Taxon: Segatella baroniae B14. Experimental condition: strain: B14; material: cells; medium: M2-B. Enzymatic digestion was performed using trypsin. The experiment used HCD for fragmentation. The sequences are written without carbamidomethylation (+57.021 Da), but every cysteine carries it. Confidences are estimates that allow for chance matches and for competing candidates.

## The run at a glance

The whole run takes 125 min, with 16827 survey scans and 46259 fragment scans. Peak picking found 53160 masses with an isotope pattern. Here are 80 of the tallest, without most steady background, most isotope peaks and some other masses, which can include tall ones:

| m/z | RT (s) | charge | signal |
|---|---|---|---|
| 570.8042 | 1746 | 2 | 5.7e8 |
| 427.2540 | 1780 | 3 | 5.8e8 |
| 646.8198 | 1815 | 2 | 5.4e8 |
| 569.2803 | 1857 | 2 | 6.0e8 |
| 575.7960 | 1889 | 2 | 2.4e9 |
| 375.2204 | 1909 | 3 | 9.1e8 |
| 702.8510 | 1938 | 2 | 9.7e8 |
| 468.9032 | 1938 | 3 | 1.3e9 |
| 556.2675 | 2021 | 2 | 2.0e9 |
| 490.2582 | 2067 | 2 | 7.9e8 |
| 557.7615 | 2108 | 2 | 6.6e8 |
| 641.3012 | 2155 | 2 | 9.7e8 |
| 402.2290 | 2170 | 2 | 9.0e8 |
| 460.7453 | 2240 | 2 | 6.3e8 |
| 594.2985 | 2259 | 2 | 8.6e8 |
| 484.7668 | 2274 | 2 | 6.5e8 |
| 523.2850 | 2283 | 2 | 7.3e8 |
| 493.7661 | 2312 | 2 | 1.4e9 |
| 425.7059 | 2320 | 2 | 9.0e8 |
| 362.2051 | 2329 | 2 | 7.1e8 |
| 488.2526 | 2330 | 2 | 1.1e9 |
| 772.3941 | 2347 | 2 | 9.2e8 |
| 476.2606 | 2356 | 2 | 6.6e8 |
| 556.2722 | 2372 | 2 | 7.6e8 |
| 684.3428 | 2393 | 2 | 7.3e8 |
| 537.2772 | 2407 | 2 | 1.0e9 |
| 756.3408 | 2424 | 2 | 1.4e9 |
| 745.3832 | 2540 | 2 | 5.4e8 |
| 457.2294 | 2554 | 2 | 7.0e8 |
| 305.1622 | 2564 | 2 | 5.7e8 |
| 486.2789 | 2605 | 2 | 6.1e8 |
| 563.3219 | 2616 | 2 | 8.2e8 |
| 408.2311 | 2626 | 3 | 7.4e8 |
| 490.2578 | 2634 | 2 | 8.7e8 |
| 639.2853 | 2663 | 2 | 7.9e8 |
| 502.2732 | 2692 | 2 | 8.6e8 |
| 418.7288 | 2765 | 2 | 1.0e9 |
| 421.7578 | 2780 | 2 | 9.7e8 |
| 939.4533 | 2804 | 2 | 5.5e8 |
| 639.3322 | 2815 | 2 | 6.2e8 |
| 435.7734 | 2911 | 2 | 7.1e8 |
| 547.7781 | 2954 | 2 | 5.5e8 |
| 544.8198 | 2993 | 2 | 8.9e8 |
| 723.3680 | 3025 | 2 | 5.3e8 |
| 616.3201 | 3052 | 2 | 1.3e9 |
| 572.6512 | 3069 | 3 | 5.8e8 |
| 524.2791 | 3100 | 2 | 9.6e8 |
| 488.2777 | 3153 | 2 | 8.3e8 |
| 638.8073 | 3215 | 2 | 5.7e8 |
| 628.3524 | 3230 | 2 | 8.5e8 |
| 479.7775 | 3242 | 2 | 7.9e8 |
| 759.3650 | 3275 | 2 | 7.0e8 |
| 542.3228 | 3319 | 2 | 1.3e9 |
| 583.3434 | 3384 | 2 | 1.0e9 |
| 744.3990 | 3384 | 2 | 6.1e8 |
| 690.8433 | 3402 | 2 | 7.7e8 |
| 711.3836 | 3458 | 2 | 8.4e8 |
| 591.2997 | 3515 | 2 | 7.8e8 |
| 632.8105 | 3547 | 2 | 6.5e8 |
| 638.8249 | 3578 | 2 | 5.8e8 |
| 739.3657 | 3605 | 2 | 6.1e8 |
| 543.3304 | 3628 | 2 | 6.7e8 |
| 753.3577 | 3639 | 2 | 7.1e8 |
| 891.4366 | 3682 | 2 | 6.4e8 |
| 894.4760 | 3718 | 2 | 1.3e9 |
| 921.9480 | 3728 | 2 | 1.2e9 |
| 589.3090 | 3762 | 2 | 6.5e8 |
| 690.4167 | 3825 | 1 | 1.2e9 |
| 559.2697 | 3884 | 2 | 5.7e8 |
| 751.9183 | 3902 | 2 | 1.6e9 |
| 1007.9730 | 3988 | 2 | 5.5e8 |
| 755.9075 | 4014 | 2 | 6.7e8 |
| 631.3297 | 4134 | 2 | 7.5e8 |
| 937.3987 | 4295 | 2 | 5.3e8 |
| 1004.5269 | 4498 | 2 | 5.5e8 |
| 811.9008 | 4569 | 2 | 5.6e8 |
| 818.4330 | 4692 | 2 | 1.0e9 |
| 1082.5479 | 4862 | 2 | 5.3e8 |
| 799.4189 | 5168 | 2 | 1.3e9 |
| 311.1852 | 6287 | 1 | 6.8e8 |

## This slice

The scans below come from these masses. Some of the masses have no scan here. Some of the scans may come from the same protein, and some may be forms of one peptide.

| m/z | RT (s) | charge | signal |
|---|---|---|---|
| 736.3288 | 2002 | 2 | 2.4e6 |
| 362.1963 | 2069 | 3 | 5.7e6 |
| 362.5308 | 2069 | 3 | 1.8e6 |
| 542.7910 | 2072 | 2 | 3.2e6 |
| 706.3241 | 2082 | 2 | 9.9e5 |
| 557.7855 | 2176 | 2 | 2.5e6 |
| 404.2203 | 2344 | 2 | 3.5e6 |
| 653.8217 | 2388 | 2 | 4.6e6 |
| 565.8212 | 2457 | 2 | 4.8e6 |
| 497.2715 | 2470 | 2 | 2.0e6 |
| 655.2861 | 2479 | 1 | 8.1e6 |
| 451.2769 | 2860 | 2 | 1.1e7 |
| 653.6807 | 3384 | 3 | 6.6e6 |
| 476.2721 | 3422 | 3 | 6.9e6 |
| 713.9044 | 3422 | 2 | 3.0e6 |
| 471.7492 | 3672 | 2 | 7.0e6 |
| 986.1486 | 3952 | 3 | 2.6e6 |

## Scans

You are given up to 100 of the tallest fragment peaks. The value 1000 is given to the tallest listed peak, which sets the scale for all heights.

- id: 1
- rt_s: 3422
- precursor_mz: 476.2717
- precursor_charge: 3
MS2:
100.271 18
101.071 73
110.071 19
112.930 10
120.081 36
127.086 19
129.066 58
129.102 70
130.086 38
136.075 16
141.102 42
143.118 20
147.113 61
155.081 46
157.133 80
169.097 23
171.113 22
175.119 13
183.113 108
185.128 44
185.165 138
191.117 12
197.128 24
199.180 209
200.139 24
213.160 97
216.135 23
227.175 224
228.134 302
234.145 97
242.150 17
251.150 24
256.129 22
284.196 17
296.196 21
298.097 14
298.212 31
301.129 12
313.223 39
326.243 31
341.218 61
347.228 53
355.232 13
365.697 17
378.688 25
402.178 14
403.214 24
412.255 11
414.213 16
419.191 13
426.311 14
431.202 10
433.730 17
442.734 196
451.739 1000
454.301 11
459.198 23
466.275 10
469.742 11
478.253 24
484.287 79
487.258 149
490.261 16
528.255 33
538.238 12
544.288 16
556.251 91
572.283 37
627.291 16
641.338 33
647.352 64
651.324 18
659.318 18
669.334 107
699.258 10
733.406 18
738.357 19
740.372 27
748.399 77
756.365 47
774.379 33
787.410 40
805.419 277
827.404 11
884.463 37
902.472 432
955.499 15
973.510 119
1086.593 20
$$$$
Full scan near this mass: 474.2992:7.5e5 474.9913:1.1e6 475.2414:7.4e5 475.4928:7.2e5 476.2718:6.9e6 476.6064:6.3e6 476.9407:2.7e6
Proposed peptides:
1. GAVLLAPGTYHLSK (confident, 99%)
Source protein: Uncharacterized protein (PBR_1728, D8DW07, Segatella baroniae)
Peak identities: 451.739 y(8)++, 902.472 y(8), 228.134 b(3), 805.419 y(7), 227.175 internal LL, 199.180 internal LL-CO, 442.734 y(8)-H2O++, 487.258 y(9)++, 185.165 internal VL-CO, 973.510 y(9), 669.334 internal PGTYHL, 213.160 internal VL, 234.145 y(2), 556.251 internal PGTYH, 157.133 internal LA-CO, 484.287 y(4), 748.399 y(6), 101.071 a(2), 129.102 y(1)-H2O, 647.352 y(5), 341.218 b(4), 147.113 y(1), 129.066 b(2), 347.228 y(3), 155.081 internal PG, 185.128 internal LA, 141.102 internal AP-CO, 787.410 y(7)-H2O, 313.223 a(4), 130.086 y(1)-NH3, 884.463 y(8)-H2O, 298.212 internal LLA, 326.243 internal VLL, 251.150 internal HL, 478.253 y(9)-H2O++, 403.214 y(7)++, 200.139 a(3), 216.135 y(2)-H2O, 169.097 internal AP, 459.198 internal GTYH, 171.113 internal AV, 256.129 internal PGT, 1086.593 y(10), 143.118 internal AV-CO, 110.071 H immonium, 127.086 internal PG-CO, 365.697 y(6)-H2O++, 284.196 internal AVL, 136.075 Y immonium, 414.213 internal YHL, 955.499 y(9)-H2O, 402.178 internal TYH, 419.191 internal PGTY, 301.129 internal YH, 454.301 b(5), 466.275 y(4)-H2O

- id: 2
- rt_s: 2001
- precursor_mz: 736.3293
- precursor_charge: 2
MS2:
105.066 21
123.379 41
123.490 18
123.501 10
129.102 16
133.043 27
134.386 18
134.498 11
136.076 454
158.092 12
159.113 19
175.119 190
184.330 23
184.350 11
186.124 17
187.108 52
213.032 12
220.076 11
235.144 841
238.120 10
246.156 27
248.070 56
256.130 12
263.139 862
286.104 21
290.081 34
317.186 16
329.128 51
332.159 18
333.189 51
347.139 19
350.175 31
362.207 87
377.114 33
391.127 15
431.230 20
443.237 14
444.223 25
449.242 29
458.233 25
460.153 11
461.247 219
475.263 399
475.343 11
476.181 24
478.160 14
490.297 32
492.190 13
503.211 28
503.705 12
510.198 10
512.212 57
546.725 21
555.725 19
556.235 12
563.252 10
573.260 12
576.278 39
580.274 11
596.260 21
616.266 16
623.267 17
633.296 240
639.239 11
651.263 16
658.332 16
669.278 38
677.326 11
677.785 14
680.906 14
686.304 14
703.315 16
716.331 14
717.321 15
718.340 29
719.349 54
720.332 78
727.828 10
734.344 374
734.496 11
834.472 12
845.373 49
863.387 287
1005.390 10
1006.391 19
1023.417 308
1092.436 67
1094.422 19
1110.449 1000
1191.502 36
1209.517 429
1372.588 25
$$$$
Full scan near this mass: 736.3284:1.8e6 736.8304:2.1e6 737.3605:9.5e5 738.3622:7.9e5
Proposed peptides:
1. VYVSCETGDQSAR (confident, 99%)
Source protein: Uncharacterized protein (PBR_1728, D8DW07, Segatella baroniae)
Peak identities: 1110.449 y(10), 263.139 b(2), 235.144 a(2), 136.076 Y immonium, 1209.517 y(11), 734.344 y(7), 1023.417 y(9), 863.387 y(8), 633.296 y(6), 461.247 y(4), 175.119 y(1), 362.207 b(3), 1092.436 y(10)-H2O, 512.212 y(9)++, 248.070 internal SC, 187.108 internal VS, 329.128 internal VSC-H2O, 333.189 y(3), 845.373 y(8)-H2O, 576.278 y(5), 1191.502 y(11)-H2O, 290.081 internal CE, 377.114 internal SCE, 449.242 b(4), 503.211 y(9)-H2O++, 133.043 C(cam) immonium, 246.156 y(2), 444.223 y(4)-NH3, 1372.588 y(12), 476.181 internal VSCE, 546.725 y(10)-H2O++, 596.260 y(11)-H2O++, 431.230 b(4)-H2O, 1006.391 y(9)-NH3, 555.725 y(10)++, 347.139 internal VSC, 159.113 internal VS-CO, 616.266 y(6)-NH3, 717.321 y(7)-NH3, 391.127 internal CET, 677.785 y(12)-H2O++, 478.160 internal SCET, 716.331 y(7)-H2O, 443.237 y(4)-H2O, 158.092 y(1)-NH3, 220.076 internal SC-CO

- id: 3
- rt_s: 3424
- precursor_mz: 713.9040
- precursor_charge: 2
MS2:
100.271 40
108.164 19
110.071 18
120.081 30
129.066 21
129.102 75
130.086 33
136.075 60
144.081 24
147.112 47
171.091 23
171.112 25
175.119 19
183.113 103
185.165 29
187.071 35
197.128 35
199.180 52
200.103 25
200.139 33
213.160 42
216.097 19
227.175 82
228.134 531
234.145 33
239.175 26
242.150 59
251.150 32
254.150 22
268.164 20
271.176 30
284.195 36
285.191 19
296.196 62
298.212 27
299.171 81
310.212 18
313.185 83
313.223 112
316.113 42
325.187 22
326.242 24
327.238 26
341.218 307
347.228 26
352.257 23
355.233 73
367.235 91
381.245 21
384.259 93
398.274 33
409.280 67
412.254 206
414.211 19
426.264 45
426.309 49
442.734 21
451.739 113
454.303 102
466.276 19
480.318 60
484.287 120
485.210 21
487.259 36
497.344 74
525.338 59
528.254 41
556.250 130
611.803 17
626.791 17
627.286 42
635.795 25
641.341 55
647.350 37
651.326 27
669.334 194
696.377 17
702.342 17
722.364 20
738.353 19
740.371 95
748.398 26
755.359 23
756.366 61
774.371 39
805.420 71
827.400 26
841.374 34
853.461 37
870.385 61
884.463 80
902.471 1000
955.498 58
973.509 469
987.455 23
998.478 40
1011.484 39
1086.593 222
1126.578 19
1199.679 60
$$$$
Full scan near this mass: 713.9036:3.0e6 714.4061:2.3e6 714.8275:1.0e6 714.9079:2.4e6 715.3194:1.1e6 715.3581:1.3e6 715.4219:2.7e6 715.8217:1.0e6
Same neutral mass as scan 1, at another charge and at about the same time. Shared peaks include that scan's y(5), y(6), y(7), y(8), y(8)++, y(9), y(9)++ and y(10).
Proposed peptides:
1. GAVLLAPGTYHLSK (confident, 99%)
Source protein: Uncharacterized protein (PBR_1728, D8DW07, Segatella baroniae)
Peak identities: 902.471 y(8), 228.134 b(3), 973.509 y(9), 341.218 b(4), 1086.593 y(10), 669.334 internal PGTYHL, 556.250 internal PGTYH, 484.287 y(4), 451.739 y(8)++, 313.223 a(4), 454.303 b(5), 227.175 internal LL, 884.463 y(8)-H2O, 129.102 y(1)-H2O, 497.344 a(6), 805.420 y(7), 136.075 Y immonium, 1199.679 y(11), 525.338 b(6), 955.498 y(9)-H2O, 199.180 internal LL-CO, 426.309 a(5), 147.112 y(1), 213.160 internal VL, 647.350 y(5), 487.259 y(9)++, 284.195 internal AVL, 234.145 y(2), 200.139 a(3), 130.086 y(1)-NH3, 251.150 internal HL, 185.165 internal VL-CO, 298.212 internal LLA, 347.228 y(3), 748.398 y(6), 171.112 internal AV, 326.242 internal VLL, 442.734 y(8)-H2O++, 129.066 b(2), 414.211 internal YHL, 466.276 y(4)-H2O, 110.071 H immonium

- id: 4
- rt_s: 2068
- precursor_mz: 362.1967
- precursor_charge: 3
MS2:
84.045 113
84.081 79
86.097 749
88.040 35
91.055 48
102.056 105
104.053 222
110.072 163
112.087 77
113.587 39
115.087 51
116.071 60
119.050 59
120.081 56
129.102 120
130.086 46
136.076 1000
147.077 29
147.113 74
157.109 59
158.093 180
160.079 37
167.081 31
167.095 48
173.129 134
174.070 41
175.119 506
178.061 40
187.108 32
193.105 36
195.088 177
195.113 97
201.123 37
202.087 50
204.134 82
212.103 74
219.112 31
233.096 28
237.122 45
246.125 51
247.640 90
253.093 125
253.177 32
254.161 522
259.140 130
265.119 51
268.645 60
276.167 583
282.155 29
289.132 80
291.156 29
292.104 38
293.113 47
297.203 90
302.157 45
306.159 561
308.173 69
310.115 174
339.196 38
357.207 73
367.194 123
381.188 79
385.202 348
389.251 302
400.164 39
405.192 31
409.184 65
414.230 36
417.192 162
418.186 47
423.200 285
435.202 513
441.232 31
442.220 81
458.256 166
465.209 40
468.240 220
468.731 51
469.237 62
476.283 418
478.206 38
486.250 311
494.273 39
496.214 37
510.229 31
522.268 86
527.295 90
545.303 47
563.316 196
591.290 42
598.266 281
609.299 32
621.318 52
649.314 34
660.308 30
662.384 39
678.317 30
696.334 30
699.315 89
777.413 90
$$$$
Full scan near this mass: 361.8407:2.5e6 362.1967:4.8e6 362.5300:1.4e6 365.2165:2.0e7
Proposed peptides:
1. LGHDVSSITR (confident, 99%)
Source protein: Uncharacterized protein (PBR_1728, D8DW07, Segatella baroniae)
Peak identities: 86.097 L/I immonium, 276.167 y(2), 175.119 y(1), 476.283 y(4), 486.250 y(9)++, 389.251 y(3), 423.200 b(4), 563.316 y(5), 158.093 y(1)-NH3, 310.115 internal GHD, 110.072 H immonium, 259.140 y(2)-NH3, 777.413 y(7), 522.268 b(5), 112.087 R-NH3 immonium, 212.103 b(4)++, 308.173 b(3), 409.184 internal GHDV, 157.109 y(1)-H2O, 545.303 y(5)-H2O, 591.290 b(6)-H2O, 494.273 a(5), 662.384 y(6), 88.040 D immonium, 609.299 b(6), 405.192 b(4)-H2O, 678.317 b(7)-H2O, 696.334 b(7)
Likely also present: RPMTYEMR/3 at m/z 361.84, with 254.161 b(2), 306.159 y(2), 385.202 b(3), 435.202 y(3), 598.266 y(4), 649.314 b(5), 699.315 y(5)

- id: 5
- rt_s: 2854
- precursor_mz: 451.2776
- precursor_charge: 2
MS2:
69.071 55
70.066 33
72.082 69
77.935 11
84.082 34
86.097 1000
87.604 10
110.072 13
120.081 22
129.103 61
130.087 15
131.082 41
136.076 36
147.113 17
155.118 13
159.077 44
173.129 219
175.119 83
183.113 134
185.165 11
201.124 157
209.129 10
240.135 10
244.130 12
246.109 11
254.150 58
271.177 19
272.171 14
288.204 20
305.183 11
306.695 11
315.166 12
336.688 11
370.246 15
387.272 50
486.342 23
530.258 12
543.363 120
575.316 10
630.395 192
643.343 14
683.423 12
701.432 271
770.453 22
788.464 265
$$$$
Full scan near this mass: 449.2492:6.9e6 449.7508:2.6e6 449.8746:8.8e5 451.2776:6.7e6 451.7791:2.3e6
Proposed peptides:
1. ISASGVVLR (confident, 99%)
Source protein: Uncharacterized protein (PBR_1728, D8DW07, Segatella baroniae)
Peak identities: 86.097 L/I immonium, 701.432 y(7), 788.464 y(8), 173.129 a(2), 630.395 y(6), 201.124 b(2), 183.113 b(2)-H2O, 543.363 y(5), 175.119 y(1), 72.082 V immonium, 254.150 b(3)-H2O, 387.272 y(3), 159.077 internal SA, 131.082 internal SA-CO, 486.342 y(4), 770.453 y(8)-H2O, 288.204 y(2), 271.177 y(2)-NH3, 370.246 y(3)-NH3, 683.423 y(7)-H2O, 244.130 internal SGV, 315.166 internal ASGV, 246.109 internal SAS, 306.695 y(6)-H2O++

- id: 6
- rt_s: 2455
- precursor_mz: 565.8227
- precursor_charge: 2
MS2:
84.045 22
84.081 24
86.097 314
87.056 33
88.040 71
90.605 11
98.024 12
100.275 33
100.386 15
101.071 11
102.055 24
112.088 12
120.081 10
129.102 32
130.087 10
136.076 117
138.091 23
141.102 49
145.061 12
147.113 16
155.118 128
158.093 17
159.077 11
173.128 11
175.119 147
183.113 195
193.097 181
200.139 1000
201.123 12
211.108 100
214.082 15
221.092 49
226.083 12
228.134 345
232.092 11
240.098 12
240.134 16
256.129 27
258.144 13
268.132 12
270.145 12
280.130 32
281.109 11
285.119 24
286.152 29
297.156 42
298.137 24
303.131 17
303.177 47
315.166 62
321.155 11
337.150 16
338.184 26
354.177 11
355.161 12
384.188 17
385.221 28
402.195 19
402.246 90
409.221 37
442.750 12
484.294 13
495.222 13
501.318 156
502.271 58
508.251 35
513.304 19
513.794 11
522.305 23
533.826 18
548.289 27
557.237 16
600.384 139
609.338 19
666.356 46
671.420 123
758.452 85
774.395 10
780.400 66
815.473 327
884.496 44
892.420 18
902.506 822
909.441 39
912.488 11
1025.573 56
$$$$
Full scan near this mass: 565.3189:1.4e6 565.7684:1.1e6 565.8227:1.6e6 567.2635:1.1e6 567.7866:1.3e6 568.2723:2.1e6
Proposed peptides:
1. NLSGSAVVVQR at M+1 (confident, 99%)
Source protein: Uncharacterized protein (PBR_1728, D8DW07, Segatella baroniae)
Peak identities: 200.139 a(2), 902.506 y(9), 228.134 b(2), 815.473 y(8), 86.097 L/I immonium, 183.113 internal LS-H2O, 501.318 y(4), 175.119 y(1), 600.384 y(5), 671.420 y(6), 211.108 b(2)-NH3, 402.246 y(3), 758.452 y(7), 315.166 b(3), 303.177 y(2), 884.496 y(9)-H2O, 297.156 b(3)-H2O, 87.056 a(1), 286.152 y(2)-NH3, 385.221 y(3)-NH3, 298.137 b(3)-NH3, 84.045 Q-NH3 immonium, 158.093 y(1)-NH3, 303.131 internal SGSA, 240.134 internal LSG-H2O, 214.082 internal SGS-H2O, 258.144 internal LSG, 112.088 R-NH3 immonium, 201.123 internal LS, 355.161 b(4)-NH3, 442.750 y(9)-H2O++, 145.061 internal SG, 173.128 internal LS-CO, 101.071 Q immonium, 232.092 internal SGS, 354.177 b(4)-H2O, 159.077 internal SA

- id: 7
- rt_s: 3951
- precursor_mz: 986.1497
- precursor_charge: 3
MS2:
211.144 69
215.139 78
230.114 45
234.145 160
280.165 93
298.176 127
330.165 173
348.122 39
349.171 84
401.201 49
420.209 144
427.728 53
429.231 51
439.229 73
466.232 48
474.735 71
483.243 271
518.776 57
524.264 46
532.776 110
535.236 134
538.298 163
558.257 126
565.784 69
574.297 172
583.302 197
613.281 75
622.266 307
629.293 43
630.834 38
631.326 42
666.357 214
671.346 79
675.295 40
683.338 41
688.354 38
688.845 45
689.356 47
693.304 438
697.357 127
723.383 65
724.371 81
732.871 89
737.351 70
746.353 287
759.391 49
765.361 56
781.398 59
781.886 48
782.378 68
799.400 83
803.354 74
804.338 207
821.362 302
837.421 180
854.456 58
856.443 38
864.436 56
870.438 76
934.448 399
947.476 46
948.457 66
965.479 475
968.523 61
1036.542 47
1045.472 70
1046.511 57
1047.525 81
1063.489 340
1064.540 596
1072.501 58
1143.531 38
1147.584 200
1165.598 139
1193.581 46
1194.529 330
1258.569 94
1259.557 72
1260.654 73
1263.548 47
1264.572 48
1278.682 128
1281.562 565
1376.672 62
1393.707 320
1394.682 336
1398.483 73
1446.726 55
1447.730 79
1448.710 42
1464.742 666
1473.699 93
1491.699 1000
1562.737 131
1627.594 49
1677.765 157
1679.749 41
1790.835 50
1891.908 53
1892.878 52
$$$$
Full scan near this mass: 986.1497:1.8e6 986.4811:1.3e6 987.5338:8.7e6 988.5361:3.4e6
Proposed peptides:
1. TVTHVQGNQVTLDAPLSMELQASDADSK at M+1 (confident, 99%)
Source protein: Uncharacterized protein (PBR_1728, D8DW07, Segatella baroniae)
Peak identities: 1491.699 y(14), 1464.742 b(14), 1064.540 b(10), 1281.562 y(12), 965.479 b(9), 693.304 y(7), 934.448 y(9), 1063.489 y(10), 1194.529 y(11), 1393.707 b(13), 622.266 y(6), 821.362 y(8), 746.353 y(14)++, 483.243 b(9)++, 666.357 b(6), 804.338 y(8)-NH3, 1147.584 b(11)-H2O, 583.302 b(11)++, 837.421 b(8), 330.165 internal TLD, 574.297 b(11)-H2O++, 538.298 b(5), 234.145 y(2), 1677.765 y(16), 420.209 y(4), 1165.598 b(11), 535.236 y(5), 1562.737 y(15), 1278.682 b(12), 298.176 internal PLS, 697.357 b(13)++, 558.257 internal PLSME, 532.776 b(10)++, 280.165 internal PLS-H2O, 1473.699 y(14)-H2O, 732.871 b(14)++, 349.171 y(3), 1047.525 b(10)-NH3, 1447.730 b(14)-NH3, 671.346 internal PLSMEL, 215.139 internal TL, 803.354 y(8)-H2O, 439.229 b(4), 474.735 b(9)-NH3++, 1045.472 y(10)-H2O, 737.351 y(14)-H2O++, 211.144 internal PL, 948.457 b(9)-NH3, 723.383 b(7), 1376.672 b(13)-NH3, 781.398 b(15)++, 1446.726 b(14)-H2O, 1891.908 y(18), 429.231 internal VTLD, 1790.835 y(17), 401.201 internal TLDA, 1263.548 y(12)-H2O, 524.264 b(10)-NH3++, 947.476 b(9)-H2O, 688.845 b(13)-NH3++, 631.326 b(12)-NH3++, 675.295 y(7)-H2O, 348.122 internal SME, 630.834 b(12)-H2O++, 688.354 b(13)-H2O++

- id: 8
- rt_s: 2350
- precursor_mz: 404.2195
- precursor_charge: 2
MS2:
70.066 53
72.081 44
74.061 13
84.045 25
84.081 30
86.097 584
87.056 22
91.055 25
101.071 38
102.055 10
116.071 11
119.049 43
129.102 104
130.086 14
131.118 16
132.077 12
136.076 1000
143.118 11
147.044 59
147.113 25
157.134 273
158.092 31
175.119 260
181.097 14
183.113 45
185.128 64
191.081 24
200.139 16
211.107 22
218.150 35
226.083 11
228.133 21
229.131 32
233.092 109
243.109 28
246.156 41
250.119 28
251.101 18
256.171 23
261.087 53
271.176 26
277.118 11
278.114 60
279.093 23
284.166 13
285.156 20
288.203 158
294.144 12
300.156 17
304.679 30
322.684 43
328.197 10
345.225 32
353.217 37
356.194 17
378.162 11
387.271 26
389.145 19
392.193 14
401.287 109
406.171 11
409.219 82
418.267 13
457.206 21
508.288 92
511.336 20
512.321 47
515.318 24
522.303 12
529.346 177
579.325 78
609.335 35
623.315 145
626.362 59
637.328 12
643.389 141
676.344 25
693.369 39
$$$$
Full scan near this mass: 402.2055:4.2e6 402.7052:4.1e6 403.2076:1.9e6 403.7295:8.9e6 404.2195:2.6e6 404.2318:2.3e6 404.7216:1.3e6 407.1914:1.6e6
Proposed peptides:
1. ALDYVAR (confident, 99%)
Source protein: Uncharacterized protein (PBR_1728, D8DW07, Segatella baroniae)
Peak identities: 136.076 Y immonium, 86.097 L/I immonium, 157.134 a(2), 175.119 y(1), 623.315 y(5), 508.288 y(4), 185.128 b(2), 72.081 V immonium, 246.156 y(2), 345.225 y(3), 229.131 y(2)-NH3, 158.092 y(1)-NH3, 300.156 b(3), 328.197 y(3)-NH3

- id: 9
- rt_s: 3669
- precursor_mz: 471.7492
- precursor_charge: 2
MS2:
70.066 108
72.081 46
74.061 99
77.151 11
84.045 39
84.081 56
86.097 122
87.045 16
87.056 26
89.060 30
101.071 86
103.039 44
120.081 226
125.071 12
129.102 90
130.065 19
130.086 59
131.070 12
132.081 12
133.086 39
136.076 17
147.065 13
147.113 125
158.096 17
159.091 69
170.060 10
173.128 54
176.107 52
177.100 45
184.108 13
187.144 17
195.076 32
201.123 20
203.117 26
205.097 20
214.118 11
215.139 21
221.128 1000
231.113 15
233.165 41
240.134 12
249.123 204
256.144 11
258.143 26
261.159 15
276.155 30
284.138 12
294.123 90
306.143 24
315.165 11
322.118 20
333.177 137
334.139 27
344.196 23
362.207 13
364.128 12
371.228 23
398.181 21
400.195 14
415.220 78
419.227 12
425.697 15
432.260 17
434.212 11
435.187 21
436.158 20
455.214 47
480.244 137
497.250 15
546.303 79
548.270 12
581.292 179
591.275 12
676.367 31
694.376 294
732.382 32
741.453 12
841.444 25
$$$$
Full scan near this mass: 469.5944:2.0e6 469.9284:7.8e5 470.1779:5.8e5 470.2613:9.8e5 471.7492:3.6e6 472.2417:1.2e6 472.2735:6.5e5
Proposed peptides:
1. TFLTFGEK (confident, 99%)
Source protein: Uncharacterized protein (PBR_1728, D8DW07, Segatella baroniae)
Peak identities: 221.128 a(2), 694.376 y(6), 120.081 F immonium, 249.123 b(2), 581.292 y(5), 333.177 y(3), 480.244 y(4), 147.113 y(1), 86.097 L/I immonium, 74.061 a(1), 129.102 y(1)-H2O, 130.086 y(1)-NH3, 84.081 K-NH3 immonium, 233.165 internal FL-CO, 84.045 E-H2O immonium, 676.367 y(6)-H2O, 276.155 y(2), 334.139 internal FGE, 258.143 y(2)-H2O, 841.444 y(7), 306.143 internal TFG, 344.196 b(3)-H2O, 215.139 internal LT, 435.187 internal TFGE, 205.097 internal FG, 187.144 internal LT-CO, 231.113 b(2)-H2O, 261.159 internal FL, 362.207 b(3), 419.227 internal LTFG, 315.165 y(3)-H2O

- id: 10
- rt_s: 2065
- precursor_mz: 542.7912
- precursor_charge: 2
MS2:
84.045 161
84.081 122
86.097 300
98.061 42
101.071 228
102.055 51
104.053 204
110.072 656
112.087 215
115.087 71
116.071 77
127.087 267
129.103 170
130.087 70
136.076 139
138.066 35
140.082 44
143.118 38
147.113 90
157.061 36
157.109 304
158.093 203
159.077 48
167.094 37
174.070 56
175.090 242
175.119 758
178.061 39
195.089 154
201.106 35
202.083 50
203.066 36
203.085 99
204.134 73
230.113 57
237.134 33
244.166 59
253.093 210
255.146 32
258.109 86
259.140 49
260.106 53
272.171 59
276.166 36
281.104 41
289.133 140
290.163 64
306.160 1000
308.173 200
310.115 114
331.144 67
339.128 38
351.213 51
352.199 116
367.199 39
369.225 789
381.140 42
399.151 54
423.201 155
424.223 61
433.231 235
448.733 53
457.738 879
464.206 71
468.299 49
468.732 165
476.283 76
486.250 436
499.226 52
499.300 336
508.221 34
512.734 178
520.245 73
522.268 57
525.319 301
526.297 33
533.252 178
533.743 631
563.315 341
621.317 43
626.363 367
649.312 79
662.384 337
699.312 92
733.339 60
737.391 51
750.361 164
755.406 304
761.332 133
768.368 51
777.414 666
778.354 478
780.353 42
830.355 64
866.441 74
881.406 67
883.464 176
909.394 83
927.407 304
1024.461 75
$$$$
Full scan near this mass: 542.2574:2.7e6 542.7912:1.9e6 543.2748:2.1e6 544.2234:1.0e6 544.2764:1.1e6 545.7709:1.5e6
The same neutral mass as scan 4, at another charge and at about the same time. Shared peaks include that scan's b(5), y(1), y(2), y(4), y(5), y(6), y(7) and y(9)++.
Proposed peptides:
1. LGHDVSSITR (confident, 99%)
Source protein: Uncharacterized protein (PBR_1728, D8DW07, Segatella baroniae)
Peak identities: 457.738 y(8)++, 175.119 y(1), 777.414 y(7), 110.072 H immonium, 486.250 y(9)++, 563.315 y(5), 662.384 y(6), 157.109 y(1)-H2O, 86.097 L/I immonium, 112.087 R-NH3 immonium, 158.093 y(1)-NH3, 308.173 b(3), 423.201 b(4), 310.115 internal GHD, 476.283 y(4), 290.163 b(3)-H2O, 522.268 b(5), 448.733 y(8)-H2O++, 259.140 y(2)-NH3, 143.118 a(2), 276.166 y(2)
Likely also present: AMQETGVPPR/2 at m/z 543.27, with 203.085 b(2), 272.171 y(2), 331.144 b(3), 369.225 y(3), 525.319 y(5), 626.363 y(6), 755.406 y(7), 883.464 y(8)

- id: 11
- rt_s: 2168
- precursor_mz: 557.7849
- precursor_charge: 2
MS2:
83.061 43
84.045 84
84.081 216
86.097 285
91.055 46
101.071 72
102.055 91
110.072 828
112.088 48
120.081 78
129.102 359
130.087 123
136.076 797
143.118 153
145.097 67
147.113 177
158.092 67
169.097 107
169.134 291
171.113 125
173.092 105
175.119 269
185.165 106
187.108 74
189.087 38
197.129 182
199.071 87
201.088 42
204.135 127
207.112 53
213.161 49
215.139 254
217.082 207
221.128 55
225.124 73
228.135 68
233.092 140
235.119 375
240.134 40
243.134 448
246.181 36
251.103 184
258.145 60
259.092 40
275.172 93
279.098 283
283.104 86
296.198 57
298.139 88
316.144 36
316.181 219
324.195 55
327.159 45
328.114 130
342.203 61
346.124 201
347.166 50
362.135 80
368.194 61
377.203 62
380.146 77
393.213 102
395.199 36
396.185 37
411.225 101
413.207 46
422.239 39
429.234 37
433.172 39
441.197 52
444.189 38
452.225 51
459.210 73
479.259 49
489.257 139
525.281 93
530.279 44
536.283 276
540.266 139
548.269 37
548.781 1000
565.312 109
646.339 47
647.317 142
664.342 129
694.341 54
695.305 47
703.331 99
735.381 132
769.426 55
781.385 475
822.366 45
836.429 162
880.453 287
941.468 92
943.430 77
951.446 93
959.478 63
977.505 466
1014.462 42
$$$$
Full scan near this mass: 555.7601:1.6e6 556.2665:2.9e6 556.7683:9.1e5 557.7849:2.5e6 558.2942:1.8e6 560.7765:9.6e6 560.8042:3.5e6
Proposed peptides:
1. HPVSELGGYR (confident, 99%)
Source protein: Uncharacterized protein (PBR_1728, D8DW07, Segatella baroniae)
Peak identities: 548.781 p-H2O++, 110.072 H immonium, 136.076 Y immonium, 781.385 y(7), 977.505 y(9), 235.119 b(2), 880.453 y(8), 86.097 L/I immonium, 175.119 y(1), 489.257 y(9)++, 565.312 y(5), 102.055 E immonium, 84.045 E-H2O immonium, 228.135 internal LGG, 158.092 y(1)-NH3, 452.225 y(4), 112.088 R-NH3 immonium, 429.234 internal VSEL
Likely also present: YDTAQGGFAGK/2 at m/z 557.76, with 147.113 y(1), 204.135 y(2), 275.172 y(3), 279.098 b(2), 380.146 b(3), 422.239 y(4), 479.259 y(5), 536.283 y(6), 664.342 y(7), 735.381 y(8), 836.429 y(9)

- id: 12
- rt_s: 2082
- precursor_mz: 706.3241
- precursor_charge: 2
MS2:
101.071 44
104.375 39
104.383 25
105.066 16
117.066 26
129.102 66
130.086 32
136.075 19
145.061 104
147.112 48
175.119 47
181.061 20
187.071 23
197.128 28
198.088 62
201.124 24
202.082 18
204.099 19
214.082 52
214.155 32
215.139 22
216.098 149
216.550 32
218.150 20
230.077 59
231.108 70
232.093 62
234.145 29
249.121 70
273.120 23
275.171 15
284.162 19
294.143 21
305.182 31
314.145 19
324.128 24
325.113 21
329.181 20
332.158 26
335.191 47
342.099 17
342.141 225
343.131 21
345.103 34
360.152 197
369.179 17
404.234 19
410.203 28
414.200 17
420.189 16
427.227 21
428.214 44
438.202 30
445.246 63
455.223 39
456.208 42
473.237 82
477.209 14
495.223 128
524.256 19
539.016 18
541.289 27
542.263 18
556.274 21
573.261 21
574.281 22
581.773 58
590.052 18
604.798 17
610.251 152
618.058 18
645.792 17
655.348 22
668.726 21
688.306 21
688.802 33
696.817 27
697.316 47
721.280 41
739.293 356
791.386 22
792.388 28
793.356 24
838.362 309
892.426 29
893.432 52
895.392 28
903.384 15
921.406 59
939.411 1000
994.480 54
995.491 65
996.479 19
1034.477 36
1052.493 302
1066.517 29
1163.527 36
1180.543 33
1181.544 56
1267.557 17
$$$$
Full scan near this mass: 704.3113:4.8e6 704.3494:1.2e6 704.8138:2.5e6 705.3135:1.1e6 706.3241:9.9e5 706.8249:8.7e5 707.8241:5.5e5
Proposed peptides:
1. SGSQITVEDCTSK (confident, 99%)
Source protein: Uncharacterized protein (PBR_1728, D8DW07, Segatella baroniae)
Peak identities: 939.411 y(8), 739.293 y(6), 838.362 y(7), 1052.493 y(9), 342.141 b(4)-H2O, 360.152 b(4), 610.251 y(5), 216.098 internal SQ, 495.223 y(4), 145.061 b(2), 473.237 b(5), 129.102 y(1)-H2O, 232.093 b(3), 198.088 internal SQ-H2O, 921.406 y(8)-H2O, 581.773 y(10)-H2O++, 214.082 b(3)-H2O, 147.112 y(1), 335.191 y(3), 697.316 p-H2O++, 101.071 Q immonium, 456.208 b(5)-NH3, 721.280 y(6)-H2O, 455.223 b(5)-H2O, 1034.477 y(9)-H2O, 1163.527 y(10)-NH3, 1180.543 y(10), 130.086 y(1)-NH3, 234.145 y(2), 197.128 internal IT-H2O, 117.066 a(2), 332.158 a(4), 201.124 internal TV, 273.120 internal GSQ, 574.281 b(6), 215.139 internal IT, 556.274 b(6)-H2O, 329.181 internal SQI, 204.099 a(3), 477.209 y(4)-H2O

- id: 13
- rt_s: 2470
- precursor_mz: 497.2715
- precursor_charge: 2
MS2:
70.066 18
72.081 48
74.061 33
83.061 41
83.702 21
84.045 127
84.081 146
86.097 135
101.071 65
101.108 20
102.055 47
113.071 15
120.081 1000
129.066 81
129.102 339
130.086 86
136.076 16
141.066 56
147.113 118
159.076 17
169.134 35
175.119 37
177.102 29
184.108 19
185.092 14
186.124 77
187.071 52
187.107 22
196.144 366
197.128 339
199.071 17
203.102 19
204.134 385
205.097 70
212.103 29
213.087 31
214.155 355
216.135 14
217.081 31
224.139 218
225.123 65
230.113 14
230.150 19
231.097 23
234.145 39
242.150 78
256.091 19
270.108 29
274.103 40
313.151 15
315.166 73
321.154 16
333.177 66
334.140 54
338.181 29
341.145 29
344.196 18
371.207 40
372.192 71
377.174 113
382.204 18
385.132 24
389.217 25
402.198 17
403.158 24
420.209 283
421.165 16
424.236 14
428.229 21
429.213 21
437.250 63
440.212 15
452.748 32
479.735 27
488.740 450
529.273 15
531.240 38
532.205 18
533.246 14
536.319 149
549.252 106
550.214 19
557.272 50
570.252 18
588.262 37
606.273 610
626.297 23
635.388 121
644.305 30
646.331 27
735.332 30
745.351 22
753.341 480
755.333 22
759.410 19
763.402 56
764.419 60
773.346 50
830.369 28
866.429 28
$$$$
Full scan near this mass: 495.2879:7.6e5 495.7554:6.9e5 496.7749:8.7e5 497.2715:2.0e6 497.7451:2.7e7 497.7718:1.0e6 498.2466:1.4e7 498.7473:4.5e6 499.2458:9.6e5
Proposed peptides:
1. AGTEVVVYR (probable, 90%)
Source protein: Uncharacterized protein (PBR_1728, D8DW07, Segatella baroniae)
Peak identities: 536.319 y(4), 84.045 E-H2O immonium, 635.388 y(5), 129.066 b(2), 101.071 a(2), 437.250 y(3), 72.081 V immonium, 102.055 E immonium, 175.119 y(1), 74.061 T immonium, 452.748 y(8)-H2O++, 338.181 y(2), 341.145 b(4)-H2O, 212.103 b(3)-H2O, 321.154 y(2)-NH3, 136.076 Y immonium, 440.212 b(5)-H2O, 230.113 b(3), 424.236 y(7)-H2O++

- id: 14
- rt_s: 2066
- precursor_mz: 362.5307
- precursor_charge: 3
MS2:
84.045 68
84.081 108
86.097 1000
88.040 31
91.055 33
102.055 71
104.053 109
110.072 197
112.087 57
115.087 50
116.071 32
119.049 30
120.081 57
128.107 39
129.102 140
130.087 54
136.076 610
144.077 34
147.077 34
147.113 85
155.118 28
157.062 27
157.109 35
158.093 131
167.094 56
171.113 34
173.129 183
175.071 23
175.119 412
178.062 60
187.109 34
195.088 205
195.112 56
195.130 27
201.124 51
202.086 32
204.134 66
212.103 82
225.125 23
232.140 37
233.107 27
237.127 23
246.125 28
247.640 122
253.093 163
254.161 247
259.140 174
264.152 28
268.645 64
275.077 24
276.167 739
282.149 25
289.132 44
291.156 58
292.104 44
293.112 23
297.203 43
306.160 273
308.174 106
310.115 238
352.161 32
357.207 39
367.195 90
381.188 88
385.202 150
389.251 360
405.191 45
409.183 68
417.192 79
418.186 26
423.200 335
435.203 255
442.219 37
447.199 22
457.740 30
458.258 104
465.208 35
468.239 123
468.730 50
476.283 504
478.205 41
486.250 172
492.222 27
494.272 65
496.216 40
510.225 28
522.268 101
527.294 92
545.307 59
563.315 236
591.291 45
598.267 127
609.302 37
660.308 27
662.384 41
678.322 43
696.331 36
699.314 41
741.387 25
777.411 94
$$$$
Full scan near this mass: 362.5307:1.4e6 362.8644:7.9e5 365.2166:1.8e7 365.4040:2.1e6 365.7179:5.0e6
Proposed peptides:
1. LGHDVSSITR at M+1 (confident, 99%)
Source protein: Uncharacterized protein (PBR_1728, D8DW07, Segatella baroniae)
Peak identities: 86.097 L/I immonium, 276.167 y(2), 476.283 y(4), 175.119 y(1), 389.251 y(3), 423.200 b(4), 310.115 internal GHD, 563.315 y(5), 195.088 internal GH, 110.072 H immonium, 173.129 internal SI-CO, 259.140 y(2)-NH3, 486.250 y(9)++, 253.093 internal HD, 158.093 y(1)-NH3, 308.174 b(3), 522.268 b(5), 777.411 y(7), 212.103 b(4)++, 409.183 internal GHDV, 494.272 a(5), 545.307 y(5)-H2O, 112.087 R-NH3 immonium, 167.094 internal GH-CO, 201.124 internal SI, 405.191 b(4)-H2O, 591.291 b(6)-H2O, 678.322 b(7)-H2O, 662.384 y(6), 609.302 b(6), 696.331 b(7), 157.109 y(1)-H2O, 147.077 internal SS-CO, 171.113 b(2), 187.109 internal VS, 352.161 internal HDV, 88.040 D immonium, 457.740 y(8)++, 195.130 y(3)++, 157.062 internal SS-H2O, 175.071 internal SS

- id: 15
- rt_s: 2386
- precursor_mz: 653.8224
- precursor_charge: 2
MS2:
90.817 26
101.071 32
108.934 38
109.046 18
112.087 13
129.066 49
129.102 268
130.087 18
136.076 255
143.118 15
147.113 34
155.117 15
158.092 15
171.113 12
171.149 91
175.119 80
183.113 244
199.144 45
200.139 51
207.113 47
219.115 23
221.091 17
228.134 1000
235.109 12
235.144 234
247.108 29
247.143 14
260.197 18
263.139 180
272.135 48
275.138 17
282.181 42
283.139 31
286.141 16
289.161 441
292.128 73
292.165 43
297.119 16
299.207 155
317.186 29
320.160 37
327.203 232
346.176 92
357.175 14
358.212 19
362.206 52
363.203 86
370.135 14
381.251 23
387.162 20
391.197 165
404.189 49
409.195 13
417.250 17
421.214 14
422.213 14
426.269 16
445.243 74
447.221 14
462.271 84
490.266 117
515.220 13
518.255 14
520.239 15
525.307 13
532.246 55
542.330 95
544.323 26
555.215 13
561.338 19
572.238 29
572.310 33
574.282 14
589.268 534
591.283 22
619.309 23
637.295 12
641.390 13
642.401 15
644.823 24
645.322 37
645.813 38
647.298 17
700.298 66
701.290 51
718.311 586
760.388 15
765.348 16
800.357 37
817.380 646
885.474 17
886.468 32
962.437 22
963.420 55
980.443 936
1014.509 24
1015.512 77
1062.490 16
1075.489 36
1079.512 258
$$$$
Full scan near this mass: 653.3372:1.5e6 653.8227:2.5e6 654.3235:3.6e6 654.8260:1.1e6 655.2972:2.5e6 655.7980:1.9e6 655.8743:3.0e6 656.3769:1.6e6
Proposed peptides:
1. GAVVYVEGQDNR (confident, 99%)
Source protein: Uncharacterized protein (PBR_1728, D8DW07, Segatella baroniae)
Peak identities: 228.134 b(3), 980.443 y(8), 817.380 y(7), 718.311 y(6), 589.268 y(5), 289.161 y(2), 1079.512 y(9), 136.076 Y immonium, 235.144 internal VY-CO, 327.203 b(4), 263.139 internal VY, 299.207 a(4), 490.266 b(5), 171.149 internal VV-CO, 462.271 a(5), 175.119 y(1), 700.298 y(6)-H2O, 532.246 y(4), 963.420 y(8)-NH3, 362.206 internal VVY, 200.139 a(3), 701.290 y(6)-NH3, 404.189 y(3), 129.066 b(2), 272.135 y(2)-NH3, 199.144 internal VV, 800.357 y(7)-NH3, 645.322 p-H2O++ isotope, 101.071 a(2), 572.238 y(5)-NH3, 644.823 p-H2O++, 962.437 y(8)-H2O, 387.162 y(3)-NH3, 286.141 internal VEG, 1062.490 y(9)-NH3, 143.118 internal AV-CO, 158.092 y(1)-NH3, 112.087 R-NH3 immonium, 515.220 y(4)-NH3, 409.195 y(7)++, 171.113 internal AV

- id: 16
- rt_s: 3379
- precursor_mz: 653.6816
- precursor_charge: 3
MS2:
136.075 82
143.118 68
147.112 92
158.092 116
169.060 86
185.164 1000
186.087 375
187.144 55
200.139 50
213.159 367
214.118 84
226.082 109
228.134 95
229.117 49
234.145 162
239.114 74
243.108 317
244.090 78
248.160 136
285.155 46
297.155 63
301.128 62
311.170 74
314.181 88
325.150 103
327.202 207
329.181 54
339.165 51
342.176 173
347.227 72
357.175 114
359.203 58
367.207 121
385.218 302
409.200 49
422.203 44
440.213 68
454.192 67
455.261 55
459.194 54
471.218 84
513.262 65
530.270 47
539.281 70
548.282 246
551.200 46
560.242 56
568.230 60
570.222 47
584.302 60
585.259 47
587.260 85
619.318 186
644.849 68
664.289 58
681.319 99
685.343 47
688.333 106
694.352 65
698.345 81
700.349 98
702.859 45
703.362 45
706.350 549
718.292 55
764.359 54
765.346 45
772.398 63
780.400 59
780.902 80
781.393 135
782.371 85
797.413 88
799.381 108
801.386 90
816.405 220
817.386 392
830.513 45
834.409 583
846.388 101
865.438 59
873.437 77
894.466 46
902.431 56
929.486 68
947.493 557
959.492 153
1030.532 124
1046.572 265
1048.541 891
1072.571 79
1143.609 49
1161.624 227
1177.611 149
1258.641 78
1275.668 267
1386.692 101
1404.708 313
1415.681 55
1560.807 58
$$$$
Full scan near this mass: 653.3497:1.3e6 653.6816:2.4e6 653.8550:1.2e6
Proposed peptides:
1. IVNAGVENLTIQSAYHTK at M+1 (confident, 99%)
Source protein: Uncharacterized protein (PBR_1728, D8DW07, Segatella baroniae)
Peak identities: 185.164 a(2), 1048.541 y(9), 834.409 y(7), 947.493 y(8), 706.350 y(6), 817.386 y(7)-NH3, 186.087 internal NA, 213.159 b(2), 243.108 internal NAG, 1404.708 y(12), 385.218 y(3), 1275.668 y(11), 548.282 y(4), 1161.624 y(10), 816.405 y(7)-H2O, 327.202 b(3), 619.318 y(5), 342.176 internal VNAG, 248.160 y(2), 1030.532 y(9)-H2O, 367.207 y(3)-H2O, 158.092 internal NA-CO, 357.175 internal ENL, 1386.692 y(12)-H2O, 228.134 internal NL, 147.112 y(1), 797.413 b(8), 214.118 internal VN, 136.075 Y immonium, 780.902 y(14)++, 1258.641 y(11)-NH3, 873.437 y(16)++, 311.170 internal NLT-H2O, 239.114 internal HT, 929.486 y(8)-H2O, 694.352 y(12)-NH3++, 301.128 internal YH, 1560.807 y(14), 455.261 b(5), 329.181 internal NLT, 339.165 internal ENL-H2O, 200.139 internal NL-CO, 229.117 internal VE, 1143.609 y(10)-H2O, 530.270 y(4)-H2O, 285.155 internal VNA, 703.362 y(12)++ isotope, 702.859 y(12)++

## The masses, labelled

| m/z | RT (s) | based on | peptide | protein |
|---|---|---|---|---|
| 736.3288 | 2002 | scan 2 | VYVSCETGDQSAR | Uncharacterized protein (D8DW07) |
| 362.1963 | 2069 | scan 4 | LGHDVSSITR | Uncharacterized protein (D8DW07) |
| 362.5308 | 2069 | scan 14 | LGHDVSSITR at M+1 | Uncharacterized protein (D8DW07) |
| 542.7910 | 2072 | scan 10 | LGHDVSSITR | Uncharacterized protein (D8DW07) |
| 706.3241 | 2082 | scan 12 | SGSQITVEDCTSK | Uncharacterized protein (D8DW07) |
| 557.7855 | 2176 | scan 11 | HPVSELGGYR | Uncharacterized protein (D8DW07) |
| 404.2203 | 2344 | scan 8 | ALDYVAR | Uncharacterized protein (D8DW07) |
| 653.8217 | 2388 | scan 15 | GAVVYVEGQDNR | Uncharacterized protein (D8DW07) |
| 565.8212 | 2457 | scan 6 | NLSGSAVVVQR at M+1 | Uncharacterized protein (D8DW07) |
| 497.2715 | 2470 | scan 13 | AGTEVVVYR | Uncharacterized protein (D8DW07) |
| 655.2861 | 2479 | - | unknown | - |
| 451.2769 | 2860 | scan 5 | ISASGVVLR | Uncharacterized protein (D8DW07) |
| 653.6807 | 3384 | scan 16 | IVNAGVENLTIQSAYHTK at M+1 | Uncharacterized protein (D8DW07) |
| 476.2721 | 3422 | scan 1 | GAVLLAPGTYHLSK | Uncharacterized protein (D8DW07) |
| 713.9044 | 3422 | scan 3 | GAVLLAPGTYHLSK | Uncharacterized protein (D8DW07) |
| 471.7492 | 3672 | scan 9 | TFLTFGEK | Uncharacterized protein (D8DW07) |
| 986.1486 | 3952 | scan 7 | TVTHVQGNQVTLDAPLSMELQASDADSK at M+1 | Uncharacterized protein (D8DW07) |

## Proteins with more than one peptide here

- Scans 1, 2, 3, 4, 5, 6, 7, 8, 9, 10, 11, 12, 13, 14, 15 and 16: 13 peptides of Uncharacterized protein (PBR_1728, D8DW07, Segatella baroniae). These scans cover residues 45-57, 61-67, 78-91, 95-103, 120-131, 162-170, 208-235, 245-262, 291-324, 327-334 and 471-480 of its 1008 residues.